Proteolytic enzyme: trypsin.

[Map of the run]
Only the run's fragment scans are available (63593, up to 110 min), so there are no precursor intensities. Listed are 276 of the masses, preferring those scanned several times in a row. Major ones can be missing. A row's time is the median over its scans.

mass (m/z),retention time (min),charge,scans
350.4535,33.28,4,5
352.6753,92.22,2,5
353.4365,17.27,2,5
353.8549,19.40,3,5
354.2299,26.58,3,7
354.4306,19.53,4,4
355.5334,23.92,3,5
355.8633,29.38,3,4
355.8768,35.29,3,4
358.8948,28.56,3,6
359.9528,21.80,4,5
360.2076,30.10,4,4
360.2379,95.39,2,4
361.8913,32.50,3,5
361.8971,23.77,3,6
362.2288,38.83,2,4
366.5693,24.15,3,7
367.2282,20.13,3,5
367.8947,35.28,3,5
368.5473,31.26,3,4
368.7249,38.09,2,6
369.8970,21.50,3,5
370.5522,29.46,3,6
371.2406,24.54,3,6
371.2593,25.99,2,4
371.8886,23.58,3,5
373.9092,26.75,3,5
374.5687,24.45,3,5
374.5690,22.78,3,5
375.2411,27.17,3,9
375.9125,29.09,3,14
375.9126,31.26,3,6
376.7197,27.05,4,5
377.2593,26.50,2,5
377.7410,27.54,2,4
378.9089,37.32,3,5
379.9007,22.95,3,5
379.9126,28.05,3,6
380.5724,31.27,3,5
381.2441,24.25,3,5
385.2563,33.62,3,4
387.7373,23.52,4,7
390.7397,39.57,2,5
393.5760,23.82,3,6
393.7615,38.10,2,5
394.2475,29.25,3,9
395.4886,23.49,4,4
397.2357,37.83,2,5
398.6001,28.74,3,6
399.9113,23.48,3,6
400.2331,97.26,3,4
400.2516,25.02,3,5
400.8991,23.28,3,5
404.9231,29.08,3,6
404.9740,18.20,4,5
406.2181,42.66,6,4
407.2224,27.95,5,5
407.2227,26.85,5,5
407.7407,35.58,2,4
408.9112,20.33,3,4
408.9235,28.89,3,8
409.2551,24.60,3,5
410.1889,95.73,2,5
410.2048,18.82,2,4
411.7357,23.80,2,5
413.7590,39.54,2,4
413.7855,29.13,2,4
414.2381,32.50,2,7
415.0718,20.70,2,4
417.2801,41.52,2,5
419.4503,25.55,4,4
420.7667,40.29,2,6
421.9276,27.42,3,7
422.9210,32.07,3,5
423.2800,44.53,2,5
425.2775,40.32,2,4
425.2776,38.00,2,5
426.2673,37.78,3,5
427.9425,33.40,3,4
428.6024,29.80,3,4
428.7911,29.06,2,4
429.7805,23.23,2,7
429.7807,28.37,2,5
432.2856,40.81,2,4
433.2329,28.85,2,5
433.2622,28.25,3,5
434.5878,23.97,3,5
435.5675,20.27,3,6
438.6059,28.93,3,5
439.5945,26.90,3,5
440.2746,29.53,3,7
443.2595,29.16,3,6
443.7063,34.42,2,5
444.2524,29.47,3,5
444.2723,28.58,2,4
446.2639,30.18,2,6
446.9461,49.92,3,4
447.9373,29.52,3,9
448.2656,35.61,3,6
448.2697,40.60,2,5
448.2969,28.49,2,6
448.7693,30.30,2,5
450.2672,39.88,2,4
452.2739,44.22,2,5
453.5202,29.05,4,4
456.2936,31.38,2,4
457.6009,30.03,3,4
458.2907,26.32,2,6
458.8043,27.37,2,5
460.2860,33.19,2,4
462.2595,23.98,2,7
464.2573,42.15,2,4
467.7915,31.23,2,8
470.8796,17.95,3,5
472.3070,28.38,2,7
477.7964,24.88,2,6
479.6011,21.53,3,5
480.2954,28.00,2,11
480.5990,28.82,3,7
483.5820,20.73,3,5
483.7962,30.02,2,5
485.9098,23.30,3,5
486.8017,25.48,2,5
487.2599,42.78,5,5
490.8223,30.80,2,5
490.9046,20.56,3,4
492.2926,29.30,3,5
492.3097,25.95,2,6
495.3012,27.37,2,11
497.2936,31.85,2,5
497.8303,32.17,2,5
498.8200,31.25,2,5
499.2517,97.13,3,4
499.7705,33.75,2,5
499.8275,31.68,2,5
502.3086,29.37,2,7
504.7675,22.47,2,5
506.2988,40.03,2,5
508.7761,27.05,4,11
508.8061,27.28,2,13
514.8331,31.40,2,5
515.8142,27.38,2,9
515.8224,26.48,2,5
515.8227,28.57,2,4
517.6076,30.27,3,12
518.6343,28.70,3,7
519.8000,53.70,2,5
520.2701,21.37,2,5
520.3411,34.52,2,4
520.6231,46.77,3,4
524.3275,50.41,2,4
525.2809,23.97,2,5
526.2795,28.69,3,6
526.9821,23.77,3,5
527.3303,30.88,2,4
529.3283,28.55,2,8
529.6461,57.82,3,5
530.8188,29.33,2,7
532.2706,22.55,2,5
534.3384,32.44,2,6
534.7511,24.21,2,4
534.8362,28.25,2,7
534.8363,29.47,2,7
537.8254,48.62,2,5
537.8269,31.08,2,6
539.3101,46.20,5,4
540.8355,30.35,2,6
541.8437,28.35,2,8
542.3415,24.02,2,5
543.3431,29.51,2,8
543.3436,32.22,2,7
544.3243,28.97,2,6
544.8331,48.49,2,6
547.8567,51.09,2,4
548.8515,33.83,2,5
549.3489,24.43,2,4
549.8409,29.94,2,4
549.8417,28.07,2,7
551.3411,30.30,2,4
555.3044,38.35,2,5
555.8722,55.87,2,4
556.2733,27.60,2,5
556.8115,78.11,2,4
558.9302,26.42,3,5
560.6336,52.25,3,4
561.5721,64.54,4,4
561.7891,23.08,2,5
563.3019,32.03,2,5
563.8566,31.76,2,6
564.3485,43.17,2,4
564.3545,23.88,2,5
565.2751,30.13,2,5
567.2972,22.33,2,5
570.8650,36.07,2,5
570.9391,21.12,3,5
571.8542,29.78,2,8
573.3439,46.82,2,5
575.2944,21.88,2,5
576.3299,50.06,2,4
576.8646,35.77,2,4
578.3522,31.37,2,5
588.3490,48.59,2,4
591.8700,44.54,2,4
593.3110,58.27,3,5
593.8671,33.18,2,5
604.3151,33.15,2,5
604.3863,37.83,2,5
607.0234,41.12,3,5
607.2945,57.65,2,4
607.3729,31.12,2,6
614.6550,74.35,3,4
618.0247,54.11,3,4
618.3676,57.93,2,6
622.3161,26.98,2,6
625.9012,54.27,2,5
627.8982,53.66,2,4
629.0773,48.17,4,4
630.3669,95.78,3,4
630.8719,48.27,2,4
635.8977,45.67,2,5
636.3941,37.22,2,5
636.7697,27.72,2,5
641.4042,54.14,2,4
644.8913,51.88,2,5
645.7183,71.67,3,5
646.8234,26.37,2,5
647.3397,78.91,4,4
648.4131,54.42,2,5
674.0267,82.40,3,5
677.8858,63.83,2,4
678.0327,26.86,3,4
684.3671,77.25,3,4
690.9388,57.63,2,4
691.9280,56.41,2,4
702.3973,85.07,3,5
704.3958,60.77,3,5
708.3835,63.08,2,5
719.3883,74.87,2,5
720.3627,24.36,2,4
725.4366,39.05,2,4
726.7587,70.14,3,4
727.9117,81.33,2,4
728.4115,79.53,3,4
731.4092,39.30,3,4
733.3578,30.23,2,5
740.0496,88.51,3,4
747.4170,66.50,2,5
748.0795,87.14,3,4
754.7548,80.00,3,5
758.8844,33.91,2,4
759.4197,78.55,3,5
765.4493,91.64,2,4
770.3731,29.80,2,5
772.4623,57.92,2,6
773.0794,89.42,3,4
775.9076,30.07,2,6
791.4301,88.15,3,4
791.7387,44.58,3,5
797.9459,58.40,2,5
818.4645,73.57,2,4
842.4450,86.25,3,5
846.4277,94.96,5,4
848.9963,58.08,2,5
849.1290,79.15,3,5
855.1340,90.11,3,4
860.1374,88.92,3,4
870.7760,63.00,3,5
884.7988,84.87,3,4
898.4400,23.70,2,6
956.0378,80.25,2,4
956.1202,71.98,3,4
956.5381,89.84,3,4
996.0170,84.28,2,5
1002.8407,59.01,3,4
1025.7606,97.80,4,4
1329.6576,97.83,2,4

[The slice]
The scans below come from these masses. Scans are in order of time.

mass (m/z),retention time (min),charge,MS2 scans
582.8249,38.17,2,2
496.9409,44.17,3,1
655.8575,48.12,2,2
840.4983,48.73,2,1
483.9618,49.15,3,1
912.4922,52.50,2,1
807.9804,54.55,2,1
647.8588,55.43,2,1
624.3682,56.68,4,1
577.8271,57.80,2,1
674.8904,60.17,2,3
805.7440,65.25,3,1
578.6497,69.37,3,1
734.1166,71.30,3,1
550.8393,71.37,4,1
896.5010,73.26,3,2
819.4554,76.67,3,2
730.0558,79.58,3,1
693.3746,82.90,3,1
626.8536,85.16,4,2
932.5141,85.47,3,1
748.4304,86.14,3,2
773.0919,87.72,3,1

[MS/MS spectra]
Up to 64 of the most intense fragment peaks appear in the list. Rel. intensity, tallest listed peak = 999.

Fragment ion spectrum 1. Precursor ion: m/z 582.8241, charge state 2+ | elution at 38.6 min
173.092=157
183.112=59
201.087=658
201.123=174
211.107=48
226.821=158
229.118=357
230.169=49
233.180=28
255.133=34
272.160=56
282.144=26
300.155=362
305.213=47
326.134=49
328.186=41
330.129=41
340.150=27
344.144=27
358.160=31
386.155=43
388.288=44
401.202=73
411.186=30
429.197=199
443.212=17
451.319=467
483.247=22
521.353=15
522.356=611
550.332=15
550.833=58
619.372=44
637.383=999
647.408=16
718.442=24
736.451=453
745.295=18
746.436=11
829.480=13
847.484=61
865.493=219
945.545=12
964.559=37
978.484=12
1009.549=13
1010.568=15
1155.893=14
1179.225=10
What each peak is: 173.092 -> a2, 201.087 -> b2, 201.123 -> int(EV-CO), 211.107 -> int(EV-H2O), 229.118 -> int(EV), 272.160 -> a3, 282.144 -> b3-H2O, 300.155 -> b3, 305.213 -> cleaved tag, 326.134 -> int(EVD-H2O), 328.186 -> int(VEV), 340.150 -> int(EVE-H2O), 344.144 -> int(EVD), 358.160 -> int(EVE), 401.202 -> a4, 411.186 -> b4-H2O, 429.197 -> b4, 443.212 -> int(VEVD), 451.319 -> y1, 522.356 -> y2, 619.372 -> y3-H2O, 637.383 -> y3, 718.442 -> y4-H2O, 736.451 -> y4, 847.484 -> y5-H2O, 865.493 -> y5, 964.559 -> y6
Candidates, best first:
1. AEVEVDAK(tmtpro) [very strong]

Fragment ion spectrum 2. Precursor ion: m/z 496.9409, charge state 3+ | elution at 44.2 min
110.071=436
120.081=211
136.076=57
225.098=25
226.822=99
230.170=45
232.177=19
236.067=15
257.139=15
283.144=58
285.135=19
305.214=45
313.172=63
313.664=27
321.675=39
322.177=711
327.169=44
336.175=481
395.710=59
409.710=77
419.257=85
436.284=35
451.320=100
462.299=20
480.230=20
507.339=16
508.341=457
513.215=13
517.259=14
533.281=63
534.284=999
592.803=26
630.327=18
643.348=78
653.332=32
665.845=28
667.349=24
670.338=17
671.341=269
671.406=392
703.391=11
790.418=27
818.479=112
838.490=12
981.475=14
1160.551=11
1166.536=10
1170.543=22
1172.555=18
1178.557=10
What each peak is: 110.071 -> immonium H, 120.081 -> immonium F, 136.076 -> immonium Y, 257.139 -> int(HF-CO), 285.135 -> int(HF), 305.214 -> cleaved tag, 327.169 -> b3-H2O(2+), 336.175 -> b3(2+), 409.710 -> b4(2+), 419.257 -> b1, 451.320 -> y1, 508.341 -> y2, 517.259 -> b2-NH3, 534.284 -> b2, 643.348 -> a3, 653.332 -> b3-H2O, 671.341 -> b3, 671.406 -> y3, 818.479 -> y4, 981.475 -> b5
Candidates, best first:
1. (tmtpro)-NDHFYGK(tmtpro) [very strong]

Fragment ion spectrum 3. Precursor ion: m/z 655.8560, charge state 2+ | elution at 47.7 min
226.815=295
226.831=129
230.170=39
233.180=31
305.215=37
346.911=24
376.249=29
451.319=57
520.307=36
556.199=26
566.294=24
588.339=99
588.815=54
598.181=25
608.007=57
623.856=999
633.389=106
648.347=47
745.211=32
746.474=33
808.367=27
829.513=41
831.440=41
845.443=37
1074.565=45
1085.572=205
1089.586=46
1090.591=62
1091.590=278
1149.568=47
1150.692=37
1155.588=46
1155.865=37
What each peak is: 305.215 -> cleaved tag, 376.249 -> b1, 520.307 -> b3, 623.856 -> precursor-CH4SO(2+), 633.389 -> b4, 746.474 -> b5, 829.513 -> b6-CH4SO
Candidates, best first:
1. (tmtpro)-ASGLLM(ox)NER [strong]

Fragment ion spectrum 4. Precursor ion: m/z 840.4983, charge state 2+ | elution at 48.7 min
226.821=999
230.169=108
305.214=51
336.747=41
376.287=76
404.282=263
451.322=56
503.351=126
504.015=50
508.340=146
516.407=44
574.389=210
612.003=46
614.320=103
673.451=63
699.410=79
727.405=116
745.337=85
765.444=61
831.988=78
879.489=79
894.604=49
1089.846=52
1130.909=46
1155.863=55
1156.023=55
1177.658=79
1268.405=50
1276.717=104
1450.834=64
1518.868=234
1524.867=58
What each peak is: 305.214 -> cleaved tag, 376.287 -> a1, 404.282 -> b1, 451.322 -> y1, 503.351 -> b2, 508.340 -> y2, 574.389 -> b3, 673.451 -> b4, 765.444 -> y4, 831.988 -> precursor-NH3(2+), 879.489 -> y5, 1177.658 -> y8, 1276.717 -> y9
Candidates, best first:
1. (tmtpro)-VVAVQNQQ(deam)GK(tmtpro) [weak]
2. (tmtpro)-VVAVQNQ(deam)QGK(tmtpro) [very weak]
The doubt is over which residue is modified.

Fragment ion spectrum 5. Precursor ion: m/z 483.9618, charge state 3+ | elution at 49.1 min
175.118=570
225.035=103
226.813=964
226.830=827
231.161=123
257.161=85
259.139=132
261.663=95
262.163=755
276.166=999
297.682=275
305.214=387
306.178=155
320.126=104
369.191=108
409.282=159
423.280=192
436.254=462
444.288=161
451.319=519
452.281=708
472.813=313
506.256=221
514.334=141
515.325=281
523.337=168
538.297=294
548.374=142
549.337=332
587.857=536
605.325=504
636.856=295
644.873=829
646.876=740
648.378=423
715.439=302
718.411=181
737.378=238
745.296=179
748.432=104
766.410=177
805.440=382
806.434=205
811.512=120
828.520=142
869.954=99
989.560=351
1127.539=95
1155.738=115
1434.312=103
What each peak is: 175.118 -> y1, 231.161 -> b1(2+), 259.139 -> y2-NH3, 276.166 -> y2, 305.214 -> cleaved tag, 423.280 -> b5(2+), 472.813 -> b6(2+), 506.256 -> y4, 515.325 -> b2-NH3, 523.337 -> b7(2+), 587.857 -> b8(2+), 605.325 -> y5, 715.439 -> b4-NH3, 718.411 -> y6, 805.440 -> y7, 828.520 -> b5-NH3, 989.560 -> y9
Candidates, best first:
1. (tmtpro)-RAISIVTETR [very strong]

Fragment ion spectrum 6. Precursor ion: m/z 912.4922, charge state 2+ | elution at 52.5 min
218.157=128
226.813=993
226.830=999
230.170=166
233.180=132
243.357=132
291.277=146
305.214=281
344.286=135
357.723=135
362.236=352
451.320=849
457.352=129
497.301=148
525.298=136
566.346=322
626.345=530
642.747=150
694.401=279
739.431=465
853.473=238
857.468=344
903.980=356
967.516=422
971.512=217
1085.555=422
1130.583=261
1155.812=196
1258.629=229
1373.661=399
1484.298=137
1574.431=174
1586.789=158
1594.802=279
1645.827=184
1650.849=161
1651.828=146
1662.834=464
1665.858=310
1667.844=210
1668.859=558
What each peak is: 305.214 -> cleaved tag, 362.236 -> b1, 451.320 -> y1, 497.301 -> a2, 525.298 -> b2, 566.346 -> y2, 626.345 -> b3, 694.401 -> y3, 739.431 -> b4, 853.473 -> b5, 857.468 -> y4, 903.980 -> precursor-NH3(2+), 967.516 -> b6, 971.512 -> y5, 1085.555 -> y6, 1130.583 -> b7, 1258.629 -> b8, 1373.661 -> b9
Candidates, best first:
1. (tmtpro)-GYTINNYQDK(tmtpro) [very strong]

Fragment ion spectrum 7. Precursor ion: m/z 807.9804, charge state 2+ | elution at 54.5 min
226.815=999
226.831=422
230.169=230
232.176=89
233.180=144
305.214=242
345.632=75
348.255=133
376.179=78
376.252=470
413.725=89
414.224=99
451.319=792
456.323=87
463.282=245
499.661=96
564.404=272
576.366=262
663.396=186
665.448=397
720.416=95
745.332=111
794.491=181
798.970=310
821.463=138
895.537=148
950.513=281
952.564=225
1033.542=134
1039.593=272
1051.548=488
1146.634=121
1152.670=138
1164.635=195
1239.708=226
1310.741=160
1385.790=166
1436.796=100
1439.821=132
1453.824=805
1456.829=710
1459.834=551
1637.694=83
What each peak is: 305.214 -> cleaved tag, 348.255 -> a1, 376.252 -> b1, 451.319 -> y1, 463.282 -> b2, 564.404 -> y2, 576.366 -> b3, 663.396 -> b4, 665.448 -> y3, 720.416 -> b5, 794.491 -> y4, 798.970 -> precursor-H2O(2+), 821.463 -> b6, 895.537 -> y5, 950.513 -> b7, 952.564 -> y6, 1033.542 -> b8-H2O, 1039.593 -> y7, 1051.548 -> b8, 1146.634 -> b9-H2O, 1152.670 -> y8, 1164.635 -> b9, 1239.708 -> y9
Candidates, best first:
1. (tmtpro)-ASLSGTQ(deam)TIK(tmtpro) [very strong]

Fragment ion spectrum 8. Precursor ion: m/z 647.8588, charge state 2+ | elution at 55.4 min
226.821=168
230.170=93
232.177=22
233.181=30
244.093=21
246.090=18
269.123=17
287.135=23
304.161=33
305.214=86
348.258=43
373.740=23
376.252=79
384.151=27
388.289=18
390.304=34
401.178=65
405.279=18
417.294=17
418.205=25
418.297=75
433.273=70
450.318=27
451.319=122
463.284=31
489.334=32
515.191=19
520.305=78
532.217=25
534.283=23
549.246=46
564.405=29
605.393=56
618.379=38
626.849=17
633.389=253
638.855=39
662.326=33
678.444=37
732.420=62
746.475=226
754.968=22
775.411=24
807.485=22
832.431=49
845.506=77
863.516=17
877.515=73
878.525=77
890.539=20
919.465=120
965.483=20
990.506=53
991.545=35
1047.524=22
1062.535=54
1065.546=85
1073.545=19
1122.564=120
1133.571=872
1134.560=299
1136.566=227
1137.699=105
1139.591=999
Compared with scan 3, this peptide measures about 15.99 Da lighter. The peaks in common include that scan's b1, b3, b4 and b5.
What each peak is: 287.135 -> y2-NH3, 304.161 -> y2, 305.214 -> cleaved tag, 348.258 -> a1, 376.252 -> b1, 401.178 -> y3-NH3, 418.205 -> y3, 463.284 -> b2, 520.305 -> b3, 532.217 -> y4-NH3, 549.246 -> y4, 605.393 -> a4, 633.389 -> b4, 638.855 -> precursor-H2O(2+), 662.326 -> y5, 746.475 -> b5, 775.411 -> y6, 832.431 -> y7, 877.515 -> b6, 878.525 -> b6 13C, 919.465 -> y8, 991.545 -> b7
Candidates, best first:
1. (tmtpro)-ASGLLMNER [very strong]

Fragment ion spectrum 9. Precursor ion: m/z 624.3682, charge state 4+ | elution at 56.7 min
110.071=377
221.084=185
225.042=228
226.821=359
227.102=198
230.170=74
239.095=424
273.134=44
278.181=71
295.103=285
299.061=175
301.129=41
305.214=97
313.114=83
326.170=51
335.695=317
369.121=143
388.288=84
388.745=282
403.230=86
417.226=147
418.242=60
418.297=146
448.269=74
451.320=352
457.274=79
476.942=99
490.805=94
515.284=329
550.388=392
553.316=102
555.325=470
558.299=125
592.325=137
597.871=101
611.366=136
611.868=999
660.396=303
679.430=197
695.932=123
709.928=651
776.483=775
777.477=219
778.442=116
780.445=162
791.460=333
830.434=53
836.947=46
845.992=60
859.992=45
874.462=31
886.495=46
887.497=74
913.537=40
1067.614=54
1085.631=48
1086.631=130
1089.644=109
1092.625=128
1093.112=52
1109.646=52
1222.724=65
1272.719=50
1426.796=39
What each peak is: 110.071 -> immonium H, 227.102 -> int(PE), 273.134 -> int(YH-CO), 301.129 -> int(YH), 305.214 -> cleaved tag, 326.170 -> int(PEV), 388.745 -> y4(2+), 448.269 -> y5-H2O(2+), 451.320 -> y1, 457.274 -> y5(2+), 490.805 -> b3(2+), 550.388 -> y2, 555.325 -> b4(2+), 611.868 -> b5(2+), 660.396 -> b6(2+), 679.430 -> y3, 709.928 -> b7(2+), 776.483 -> y4, 791.460 -> b8(2+), 859.992 -> b9(2+), 913.537 -> y5, 1092.625 -> b4-NH3, 1109.646 -> b4, 1222.724 -> b5, 1272.719 -> y8
Candidates, best first:
1. (tmtpro)-ENK(tmtpro)EIPVYHPEVK(tmtpro) [very strong]

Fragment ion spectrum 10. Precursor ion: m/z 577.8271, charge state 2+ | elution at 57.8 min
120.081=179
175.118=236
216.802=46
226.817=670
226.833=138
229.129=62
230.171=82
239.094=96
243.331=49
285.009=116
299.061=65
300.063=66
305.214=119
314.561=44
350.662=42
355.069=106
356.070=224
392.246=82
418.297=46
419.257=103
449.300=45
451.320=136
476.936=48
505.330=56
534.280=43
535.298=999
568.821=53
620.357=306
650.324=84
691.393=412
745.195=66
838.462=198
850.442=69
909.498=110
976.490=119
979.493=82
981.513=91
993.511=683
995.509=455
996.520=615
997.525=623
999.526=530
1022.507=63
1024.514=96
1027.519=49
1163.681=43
What each peak is: 120.081 -> immonium F, 175.118 -> y1, 229.129 -> y2-NH3, 305.214 -> cleaved tag, 392.246 -> b1, 505.330 -> b2, 535.298 -> y5, 568.821 -> precursor-H2O(2+), 620.357 -> b3, 650.324 -> y6, 691.393 -> b4, 838.462 -> b5, 909.498 -> b6
Candidates, best first:
1. (tmtpro)-SLDAFAAR [very strong]

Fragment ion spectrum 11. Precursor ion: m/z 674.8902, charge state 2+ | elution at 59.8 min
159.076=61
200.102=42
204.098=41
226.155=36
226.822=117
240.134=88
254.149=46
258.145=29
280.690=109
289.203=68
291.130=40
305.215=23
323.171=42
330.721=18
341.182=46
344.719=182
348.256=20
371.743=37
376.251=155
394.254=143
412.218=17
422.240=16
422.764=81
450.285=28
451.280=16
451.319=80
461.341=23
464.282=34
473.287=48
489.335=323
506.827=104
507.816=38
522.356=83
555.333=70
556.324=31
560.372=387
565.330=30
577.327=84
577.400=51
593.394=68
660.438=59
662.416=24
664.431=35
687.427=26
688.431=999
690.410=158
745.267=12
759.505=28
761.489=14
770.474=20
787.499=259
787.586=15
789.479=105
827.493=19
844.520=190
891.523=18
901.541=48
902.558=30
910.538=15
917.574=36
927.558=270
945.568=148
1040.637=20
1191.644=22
What each peak is: 159.076 -> int(GT), 200.102 -> int(AQ), 204.098 -> y2, 240.134 -> int(VGT-H2O), 258.145 -> int(VGT), 291.130 -> y3, 305.215 -> cleaved tag, 348.256 -> a1, 376.251 -> b1, 461.341 -> a2, 489.335 -> b2, 560.372 -> b3, 660.438 -> a4, 688.431 -> b4, 759.505 -> a5, 770.474 -> b5-NH3, 787.499 -> b5, 827.493 -> b6-NH3, 844.520 -> b6, 917.574 -> a7, 927.558 -> b7-H2O, 945.568 -> b7, 1040.637 -> b8-H2O
Candidates, best first:
1. (tmtpro)-AIAQVGTISAN [very strong]

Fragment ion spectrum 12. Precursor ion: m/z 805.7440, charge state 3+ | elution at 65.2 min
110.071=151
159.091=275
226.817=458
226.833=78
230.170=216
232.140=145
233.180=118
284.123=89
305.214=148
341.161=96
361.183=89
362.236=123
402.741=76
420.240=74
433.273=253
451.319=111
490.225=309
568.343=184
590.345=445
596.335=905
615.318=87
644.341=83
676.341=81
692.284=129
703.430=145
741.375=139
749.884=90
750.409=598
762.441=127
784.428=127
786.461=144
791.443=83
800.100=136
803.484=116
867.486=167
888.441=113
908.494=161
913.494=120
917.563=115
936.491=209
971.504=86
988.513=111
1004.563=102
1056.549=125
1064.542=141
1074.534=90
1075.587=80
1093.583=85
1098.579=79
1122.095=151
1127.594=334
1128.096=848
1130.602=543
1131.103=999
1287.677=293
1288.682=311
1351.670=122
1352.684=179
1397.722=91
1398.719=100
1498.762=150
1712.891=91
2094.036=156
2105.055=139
What each peak is: 110.071 -> immonium H, 159.091 -> immonium W, 284.123 -> int(PDA), 305.214 -> cleaved tag, 341.161 -> int(PGW), 362.236 -> b1, 433.273 -> b2, 568.343 -> a3, 596.335 -> b3, 644.341 -> y12-CH4SO(2+), 676.341 -> y12(2+), 750.409 -> b5, 803.484 -> y7-CH4SO, 867.486 -> y7, 908.494 -> a6, 936.491 -> b6, 1004.563 -> y9-CH4SO, 1064.542 -> b7, 1287.677 -> y12-CH4SO, 1288.682 -> y12-CH4SO 13C, 1351.670 -> y12, 1352.684 -> y12 13C
Candidates, best first:
1. (tmtpro)-GAYPGWQPDANSPVM(ox)HLVR [strong]
Apparently also in the isolation window: (tmtpro)-GLDITITTTAK(tmtpro)SDEEGR, 3+, precursor 805.78. Ions: 232.140 -> y2, 361.183 -> y3, 490.225 -> y4, 590.345 -> b3, 692.284 -> y6, 703.430 -> b4, 917.563 -> b6, 1397.722 -> y10, 1498.762 -> y11, 1712.891 -> y13

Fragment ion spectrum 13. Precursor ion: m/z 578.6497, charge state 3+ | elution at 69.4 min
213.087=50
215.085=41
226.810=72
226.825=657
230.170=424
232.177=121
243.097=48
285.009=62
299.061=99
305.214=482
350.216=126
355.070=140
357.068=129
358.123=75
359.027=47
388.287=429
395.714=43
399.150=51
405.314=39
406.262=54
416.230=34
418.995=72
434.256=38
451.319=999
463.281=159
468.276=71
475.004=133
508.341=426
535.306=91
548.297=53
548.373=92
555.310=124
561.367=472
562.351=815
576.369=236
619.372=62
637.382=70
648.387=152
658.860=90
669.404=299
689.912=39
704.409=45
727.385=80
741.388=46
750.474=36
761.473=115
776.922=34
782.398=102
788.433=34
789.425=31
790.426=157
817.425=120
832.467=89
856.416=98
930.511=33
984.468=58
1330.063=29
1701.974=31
What each peak is: 305.214 -> cleaved tag, 451.319 -> y1, 468.276 -> b1, 508.341 -> y2, 555.310 -> b2, 619.372 -> y3-H2O, 637.382 -> y3, 741.388 -> b3, 750.474 -> y4, 856.416 -> b4, 984.468 -> b5
Candidates, best first:
1. (tmtpro)-YSWDQLEGK(tmtpro) [very strong]

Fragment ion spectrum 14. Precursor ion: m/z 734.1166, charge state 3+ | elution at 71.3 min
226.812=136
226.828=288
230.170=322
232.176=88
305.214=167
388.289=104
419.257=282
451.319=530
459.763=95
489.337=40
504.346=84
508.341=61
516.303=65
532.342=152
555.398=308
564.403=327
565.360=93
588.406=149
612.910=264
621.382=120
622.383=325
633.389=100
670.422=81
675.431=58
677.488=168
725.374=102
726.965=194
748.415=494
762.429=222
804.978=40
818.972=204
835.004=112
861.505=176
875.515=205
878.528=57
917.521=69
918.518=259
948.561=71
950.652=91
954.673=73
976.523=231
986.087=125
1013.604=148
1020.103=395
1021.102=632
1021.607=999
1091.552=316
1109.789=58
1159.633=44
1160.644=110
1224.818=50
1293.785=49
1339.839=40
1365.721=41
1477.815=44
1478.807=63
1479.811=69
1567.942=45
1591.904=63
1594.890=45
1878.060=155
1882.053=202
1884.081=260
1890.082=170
What each peak is: 305.214 -> cleaved tag, 419.257 -> b1, 451.319 -> y1, 504.346 -> a2, 532.342 -> b2, 555.398 -> y4(2+), 564.403 -> y2, 612.910 -> y5(2+), 633.389 -> b3, 670.422 -> y6(2+), 677.488 -> y3, 726.965 -> y7(2+), 748.415 -> b4, 762.429 -> b8(2+), 818.972 -> b9(2+), 835.004 -> y9(2+), 861.505 -> b5, 875.515 -> b10(2+), 976.523 -> b6, 1091.552 -> b7, 1109.789 -> y4, 1224.818 -> y5, 1339.839 -> y6, 1567.942 -> y8
Candidates, best first:
1. (tmtpro)-NITDIDDK(tmtpro)IIK(tmtpro) [very strong]
Apparently also in the isolation window: (tmtpro)-ALVSADGLEYGTVGGGK(tmtpro), 3+, precursor 734.75. Ions: 489.337 -> b2, 508.341 -> y2, 565.360 -> y3, 588.406 -> b3, 622.383 -> y4, 675.431 -> b4, 918.518 -> b7, 1160.644 -> b9

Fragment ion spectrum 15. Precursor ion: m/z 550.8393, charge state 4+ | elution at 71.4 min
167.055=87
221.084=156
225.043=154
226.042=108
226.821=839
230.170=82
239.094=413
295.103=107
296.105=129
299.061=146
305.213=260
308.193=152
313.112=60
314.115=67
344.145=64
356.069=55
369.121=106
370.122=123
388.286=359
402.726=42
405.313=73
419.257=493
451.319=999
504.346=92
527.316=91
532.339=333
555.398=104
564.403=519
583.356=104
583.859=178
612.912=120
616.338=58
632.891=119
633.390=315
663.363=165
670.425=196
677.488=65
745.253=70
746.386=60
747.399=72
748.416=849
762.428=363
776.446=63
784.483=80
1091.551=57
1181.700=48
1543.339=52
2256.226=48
The same neutral mass as scan 14, at another charge and at about the same time. Recurring here: scan 14's b7, b8(2+), y1, y2, y3, y4(2+), y5(2+) and y6(2+).
What each peak is: 305.213 -> cleaved tag, 344.145 -> int(DID), 419.257 -> b1, 451.319 -> y1, 504.346 -> a2, 532.339 -> b2, 555.398 -> y4(2+), 564.403 -> y2, 612.912 -> y5(2+), 633.390 -> b3, 663.363 -> int(DDK(tmtpro)), 670.425 -> y6(2+), 677.488 -> y3, 748.416 -> b4, 762.428 -> b8(2+), 776.446 -> int(IDDK(tmtpro)), 784.483 -> y8(2+), 1091.551 -> b7
Candidates, best first:
1. (tmtpro)-NITDIDDK(tmtpro)IIK(tmtpro) [very strong]

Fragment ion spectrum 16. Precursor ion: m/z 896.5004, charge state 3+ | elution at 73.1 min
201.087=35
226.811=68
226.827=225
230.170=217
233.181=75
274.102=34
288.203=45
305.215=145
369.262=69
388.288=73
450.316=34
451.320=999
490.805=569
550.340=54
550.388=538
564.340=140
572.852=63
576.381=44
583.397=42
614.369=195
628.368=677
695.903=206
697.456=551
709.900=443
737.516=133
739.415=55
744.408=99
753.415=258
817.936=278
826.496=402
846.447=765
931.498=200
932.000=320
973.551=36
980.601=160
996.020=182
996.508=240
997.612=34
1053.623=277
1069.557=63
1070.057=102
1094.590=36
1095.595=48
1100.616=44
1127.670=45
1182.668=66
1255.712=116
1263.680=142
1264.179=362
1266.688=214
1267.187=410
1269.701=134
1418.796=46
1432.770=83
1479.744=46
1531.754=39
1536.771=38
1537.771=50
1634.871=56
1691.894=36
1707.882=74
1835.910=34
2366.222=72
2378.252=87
What each peak is: 201.087 -> int(AE), 274.102 -> int(SEG), 305.215 -> cleaved tag, 369.262 -> b1(2+), 451.320 -> y1, 490.805 -> b3(2+), 550.388 -> y2, 564.340 -> b4(2+), 628.368 -> b5(2+), 697.456 -> y3, 709.900 -> b6(2+), 737.516 -> b1, 744.408 -> b7-H2O(2+), 753.415 -> b7(2+), 817.936 -> b8(2+), 826.496 -> y4, 846.447 -> b9(2+), 931.498 -> b11(2+), 932.000 -> b11(2+) 13C, 980.601 -> b3, 996.020 -> b12(2+), 1053.623 -> y7, 1069.557 -> b13(2+), 1070.057 -> b13(2+) 13C, 1127.670 -> b4, 1182.668 -> y8, 1269.701 -> y9, 1418.796 -> b6, 1432.770 -> y10, 1634.871 -> b8, 1691.894 -> b9, 1707.882 -> y12
Candidates, best first:
1. (tmtpro)-K(tmtpro)QDFQYSEGVAEFVK(tmtpro) [very strong]

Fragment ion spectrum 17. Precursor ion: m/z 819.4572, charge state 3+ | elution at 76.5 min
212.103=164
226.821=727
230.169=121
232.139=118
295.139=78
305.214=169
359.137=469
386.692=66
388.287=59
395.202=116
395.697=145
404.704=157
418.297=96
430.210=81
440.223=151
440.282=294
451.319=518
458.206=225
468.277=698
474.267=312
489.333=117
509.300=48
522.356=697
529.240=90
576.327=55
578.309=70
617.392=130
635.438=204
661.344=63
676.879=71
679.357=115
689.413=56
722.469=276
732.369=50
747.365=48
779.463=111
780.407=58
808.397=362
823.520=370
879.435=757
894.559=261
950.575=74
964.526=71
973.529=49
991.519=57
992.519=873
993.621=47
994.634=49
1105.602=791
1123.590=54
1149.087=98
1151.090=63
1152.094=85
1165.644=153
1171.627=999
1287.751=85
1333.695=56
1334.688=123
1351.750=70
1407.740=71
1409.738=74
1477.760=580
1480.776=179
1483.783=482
What each peak is: 305.214 -> cleaved tag, 359.137 -> int(PNM(ox)), 451.319 -> y1, 458.206 -> int(PNM(ox)V), 522.356 -> y2, 529.240 -> int(PNM(ox)VA), 578.309 -> b3, 635.438 -> y3, 661.344 -> b4-H2O, 679.357 -> b4, 722.469 -> y4, 780.407 -> a5, 808.397 -> b5, 823.520 -> y5, 879.435 -> b6, 894.559 -> y6, 964.526 -> a7, 992.519 -> b7, 993.621 -> y7, 1105.602 -> b8, 1287.751 -> y10-CH4SO, 1351.750 -> y10
Candidates, best first:
1. (tmtpro)-GESTEALLPNM(ox)VATSLAK(tmtpro) [very strong]

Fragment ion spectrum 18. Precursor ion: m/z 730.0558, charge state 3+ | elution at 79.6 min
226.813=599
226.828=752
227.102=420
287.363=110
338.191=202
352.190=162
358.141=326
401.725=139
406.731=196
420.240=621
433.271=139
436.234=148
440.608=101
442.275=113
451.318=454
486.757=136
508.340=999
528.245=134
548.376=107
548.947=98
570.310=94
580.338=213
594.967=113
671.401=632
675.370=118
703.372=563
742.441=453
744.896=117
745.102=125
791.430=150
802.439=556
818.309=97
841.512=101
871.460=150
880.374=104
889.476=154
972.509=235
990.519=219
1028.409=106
What each peak is: 227.102 -> int(PE), 358.141 -> int(PEM), 420.240 -> b1, 451.318 -> y1, 508.340 -> y2, 528.245 -> int(PEMVA), 671.401 -> y3, 675.370 -> a3, 703.372 -> b3, 742.441 -> y4, 802.439 -> b4, 841.512 -> y5, 871.460 -> b5-H2O, 889.476 -> b5, 972.509 -> b6-H2O, 990.519 -> b6
Candidates, best first:
1. (tmtpro)-DPWVSTPEMVAYGK(tmtpro) [very strong]

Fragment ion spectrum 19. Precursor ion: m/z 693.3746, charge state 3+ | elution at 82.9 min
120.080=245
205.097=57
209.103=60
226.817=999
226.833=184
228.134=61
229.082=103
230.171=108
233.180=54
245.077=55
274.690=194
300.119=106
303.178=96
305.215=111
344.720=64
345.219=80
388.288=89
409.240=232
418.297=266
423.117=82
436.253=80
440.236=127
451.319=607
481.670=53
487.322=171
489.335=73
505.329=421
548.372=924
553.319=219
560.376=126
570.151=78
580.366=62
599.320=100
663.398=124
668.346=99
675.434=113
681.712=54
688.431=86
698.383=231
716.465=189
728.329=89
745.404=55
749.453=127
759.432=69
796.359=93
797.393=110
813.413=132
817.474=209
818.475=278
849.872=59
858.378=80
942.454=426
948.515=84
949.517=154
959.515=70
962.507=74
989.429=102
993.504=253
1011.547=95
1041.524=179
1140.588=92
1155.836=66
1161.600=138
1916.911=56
What each peak is: 120.080 -> immonium F, 228.134 -> int(GGL), 274.690 -> y2(2+), 305.215 -> cleaved tag, 436.253 -> b1, 451.319 -> y1, 548.372 -> y2, 599.320 -> b2, 663.398 -> y3, 698.383 -> b3, 813.413 -> b4, 942.454 -> b5, 1041.524 -> b6
Candidates, best first:
1. (tmtpro)-MYVN(deam)EVFGGLDPK(tmtpro) [very strong]

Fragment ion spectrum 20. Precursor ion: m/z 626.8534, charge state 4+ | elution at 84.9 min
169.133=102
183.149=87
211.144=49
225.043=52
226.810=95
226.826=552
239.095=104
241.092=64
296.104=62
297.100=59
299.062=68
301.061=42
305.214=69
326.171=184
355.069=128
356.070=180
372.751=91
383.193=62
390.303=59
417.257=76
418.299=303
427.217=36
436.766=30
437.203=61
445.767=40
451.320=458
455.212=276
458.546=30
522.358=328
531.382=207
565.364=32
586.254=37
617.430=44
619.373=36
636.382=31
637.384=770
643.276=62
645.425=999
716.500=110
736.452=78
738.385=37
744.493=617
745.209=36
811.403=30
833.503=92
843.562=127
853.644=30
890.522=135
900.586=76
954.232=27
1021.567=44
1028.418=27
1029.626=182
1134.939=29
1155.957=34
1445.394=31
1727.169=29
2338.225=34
What each peak is: 183.149 -> int(PI-CO), 211.144 -> int(PI), 305.214 -> cleaved tag, 326.171 -> int(PID), 383.193 -> int(VGEP), 390.303 -> a1, 417.257 -> y5(2+), 418.299 -> b1, 445.767 -> y6(2+), 451.320 -> y1, 455.212 -> int(EPID), 522.358 -> y2, 531.382 -> b2, 586.254 -> int(PIDEM), 617.430 -> a3, 619.373 -> y3-H2O, 637.384 -> y3, 643.276 -> int(PIDEMG), 645.425 -> b3, 716.500 -> a4, 736.452 -> y4, 738.385 -> y11(2+), 744.493 -> b4, 833.503 -> y5, 843.562 -> b5, 890.522 -> y6, 900.586 -> b6, 1021.567 -> y7, 1029.626 -> b7
Candidates, best first:
1. (tmtpro)-IINVVGEPIDEMGPVN(deam)AK(tmtpro) [very strong]

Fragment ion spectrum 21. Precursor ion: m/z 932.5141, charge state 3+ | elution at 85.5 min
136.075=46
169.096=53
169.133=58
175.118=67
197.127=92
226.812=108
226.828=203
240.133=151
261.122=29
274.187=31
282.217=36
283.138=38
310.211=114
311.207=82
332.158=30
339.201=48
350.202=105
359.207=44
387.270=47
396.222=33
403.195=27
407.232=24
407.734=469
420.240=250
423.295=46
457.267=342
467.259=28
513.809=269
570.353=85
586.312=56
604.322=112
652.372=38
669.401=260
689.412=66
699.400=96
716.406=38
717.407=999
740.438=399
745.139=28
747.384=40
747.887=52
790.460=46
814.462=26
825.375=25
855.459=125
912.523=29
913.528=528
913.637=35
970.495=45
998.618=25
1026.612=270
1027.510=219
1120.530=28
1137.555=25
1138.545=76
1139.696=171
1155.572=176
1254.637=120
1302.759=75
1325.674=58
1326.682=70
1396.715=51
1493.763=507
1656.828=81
What each peak is: 136.075 -> immonium Y, 169.096 -> int(PA), 169.133 -> int(PV-CO), 175.118 -> y1, 197.127 -> int(PV), 240.133 -> int(PAA), 261.122 -> int(YP), 274.187 -> y2, 283.138 -> int(PGQ), 310.211 -> int(LPV), 332.158 -> int(YPA), 339.201 -> int(PAAV), 387.270 -> y3, 396.222 -> int(PGQI), 403.195 -> int(YPAA), 420.240 -> b1, 423.295 -> int(LPVI), 467.259 -> int(PAAVQ), 586.312 -> b3-H2O, 604.322 -> b3, 652.372 -> y6-NH3, 669.401 -> y6, 689.412 -> a4, 699.400 -> b4-H2O, 717.407 -> b4, 740.438 -> y7, 747.384 -> y15(2+), 747.887 -> y15(2+) 13C, 814.462 -> b5, 855.459 -> y8, 913.528 -> b6, 970.495 -> y9, 998.618 -> a7, 1026.612 -> b7, 1027.510 -> y10, 1137.555 -> y11-H2O, 1138.545 -> y11-NH3, 1139.696 -> b8, 1155.572 -> y11, 1254.637 -> y12, 1302.759 -> b9, 1325.674 -> y13, 1326.682 -> y13 13C, 1396.715 -> y14, 1493.763 -> y15, 1656.828 -> y16
Candidates, best first:
1. (tmtpro)-DPSLPVIIYPAAVQGDDAPGQIVR [very strong]

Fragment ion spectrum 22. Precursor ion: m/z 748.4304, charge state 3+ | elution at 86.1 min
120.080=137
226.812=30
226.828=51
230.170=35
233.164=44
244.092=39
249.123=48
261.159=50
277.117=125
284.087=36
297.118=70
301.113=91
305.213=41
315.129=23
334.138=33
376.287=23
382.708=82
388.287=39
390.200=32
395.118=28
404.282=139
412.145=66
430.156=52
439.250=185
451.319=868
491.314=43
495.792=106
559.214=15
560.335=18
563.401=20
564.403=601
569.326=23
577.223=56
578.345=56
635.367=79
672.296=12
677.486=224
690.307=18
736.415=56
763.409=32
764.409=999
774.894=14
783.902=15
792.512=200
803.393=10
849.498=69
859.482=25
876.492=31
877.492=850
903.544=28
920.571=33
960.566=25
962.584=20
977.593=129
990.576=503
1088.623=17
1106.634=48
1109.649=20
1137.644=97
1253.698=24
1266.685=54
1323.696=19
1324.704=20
What each peak is: 120.080 -> immonium F, 233.164 -> int(LF-CO), 244.092 -> int(QD), 249.123 -> int(FE-CO), 261.159 -> int(LF), 277.117 -> int(FE), 297.118 -> int(EGQ-H2O), 301.113 -> int(GQD), 305.213 -> cleaved tag, 315.129 -> int(EGQ), 334.138 -> int(FEG), 376.287 -> a1, 390.200 -> int(LFE), 404.282 -> b1, 430.156 -> int(EGQD), 451.319 -> y1, 491.314 -> b2, 560.335 -> b3-H2O, 564.403 -> y2, 578.345 -> b3, 635.367 -> b4, 677.486 -> y3, 736.415 -> a5, 764.409 -> b5, 792.512 -> y4, 849.498 -> a6, 859.482 -> b6-H2O, 877.492 -> b6, 903.544 -> y5-NH3, 920.571 -> y5, 960.566 -> y6-NH3, 962.584 -> a7, 977.593 -> y6, 990.576 -> b7, 1088.623 -> y7-H2O, 1106.634 -> y7, 1109.649 -> a8, 1137.644 -> b8, 1253.698 -> y8, 1266.685 -> b9, 1323.696 -> b10, 1324.704 -> b10 13C
Candidates, best first:
1. (tmtpro)-VSSGEILFEGQDLLK(tmtpro) [very strong]

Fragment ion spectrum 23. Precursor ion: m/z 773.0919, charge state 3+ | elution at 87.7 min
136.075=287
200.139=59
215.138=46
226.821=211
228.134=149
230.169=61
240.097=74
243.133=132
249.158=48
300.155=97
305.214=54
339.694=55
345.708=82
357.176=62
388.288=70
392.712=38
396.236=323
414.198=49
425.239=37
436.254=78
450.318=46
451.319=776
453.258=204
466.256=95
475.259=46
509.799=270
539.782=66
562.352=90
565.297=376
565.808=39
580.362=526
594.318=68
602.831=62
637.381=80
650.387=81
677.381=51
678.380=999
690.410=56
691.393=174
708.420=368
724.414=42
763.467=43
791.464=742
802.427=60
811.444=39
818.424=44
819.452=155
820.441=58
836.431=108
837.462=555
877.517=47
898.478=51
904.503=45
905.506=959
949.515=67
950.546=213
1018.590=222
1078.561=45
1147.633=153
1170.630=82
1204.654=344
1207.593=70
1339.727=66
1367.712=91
What each peak is: 136.075 -> immonium Y, 200.139 -> int(IN-CO), 215.138 -> int(EI-CO), 228.134 -> int(IN), 243.133 -> int(EI), 300.155 -> int(LEG), 305.214 -> cleaved tag, 345.708 -> y3-H2O(2+), 357.176 -> int(NLE), 414.198 -> int(NLEG), 436.254 -> b1, 451.319 -> y1, 562.352 -> y2-H2O, 565.297 -> b2, 580.362 -> y2, 650.387 -> a3, 678.380 -> b3, 690.410 -> y3-H2O, 691.393 -> y3-NH3, 708.420 -> y3, 763.467 -> a4, 791.464 -> b4, 811.444 -> y11-H2O(2+), 819.452 -> y4-H2O, 820.441 -> y11(2+), 837.462 -> y4, 877.517 -> a5, 905.506 -> b5, 950.546 -> y5, 1018.590 -> b6, 1147.633 -> b7, 1170.630 -> y7, 1204.654 -> b8, 1339.727 -> a9, 1367.712 -> b9
Candidates, best first:
1. (tmtpro)-MEIINLEGYIEQEK(tmtpro) [very strong]

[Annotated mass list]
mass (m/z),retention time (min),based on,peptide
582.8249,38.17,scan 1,AEVEVDAK(tmtpro)
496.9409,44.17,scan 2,(tmtpro)-NDHFYGK(tmtpro)
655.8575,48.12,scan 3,(tmtpro)-ASGLLM(ox)NER
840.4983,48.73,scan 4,(tmtpro)-VVAVQNQQ(deam)GK(tmtpro) (site uncertain)
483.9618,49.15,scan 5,(tmtpro)-RAISIVTETR
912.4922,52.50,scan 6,(tmtpro)-GYTINNYQDK(tmtpro)
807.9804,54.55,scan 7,(tmtpro)-ASLSGTQ(deam)TIK(tmtpro)
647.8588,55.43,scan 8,(tmtpro)-ASGLLMNER
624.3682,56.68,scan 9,(tmtpro)-ENK(tmtpro)EIPVYHPEVK(tmtpro)
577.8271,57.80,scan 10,(tmtpro)-SLDAFAAR
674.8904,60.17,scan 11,(tmtpro)-AIAQVGTISAN
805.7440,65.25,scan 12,(tmtpro)-GAYPGWQPDANSPVM(ox)HLVR
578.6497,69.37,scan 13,(tmtpro)-YSWDQLEGK(tmtpro)
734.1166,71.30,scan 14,(tmtpro)-NITDIDDK(tmtpro)IIK(tmtpro)
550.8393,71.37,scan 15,(tmtpro)-NITDIDDK(tmtpro)IIK(tmtpro)
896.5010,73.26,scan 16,(tmtpro)-K(tmtpro)QDFQYSEGVAEFVK(tmtpro)
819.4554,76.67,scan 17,(tmtpro)-GESTEALLPNM(ox)VATSLAK(tmtpro)
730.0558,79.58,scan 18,(tmtpro)-DPWVSTPEMVAYGK(tmtpro)
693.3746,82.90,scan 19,(tmtpro)-MYVN(deam)EVFGGLDPK(tmtpro)
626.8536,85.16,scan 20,(tmtpro)-IINVVGEPIDEMGPVN(deam)AK(tmtpro)
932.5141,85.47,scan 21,(tmtpro)-DPSLPVIIYPAAVQGDDAPGQIVR
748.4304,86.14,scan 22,(tmtpro)-VSSGEILFEGQDLLK(tmtpro)
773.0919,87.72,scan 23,(tmtpro)-MEIINLEGYIEQEK(tmtpro)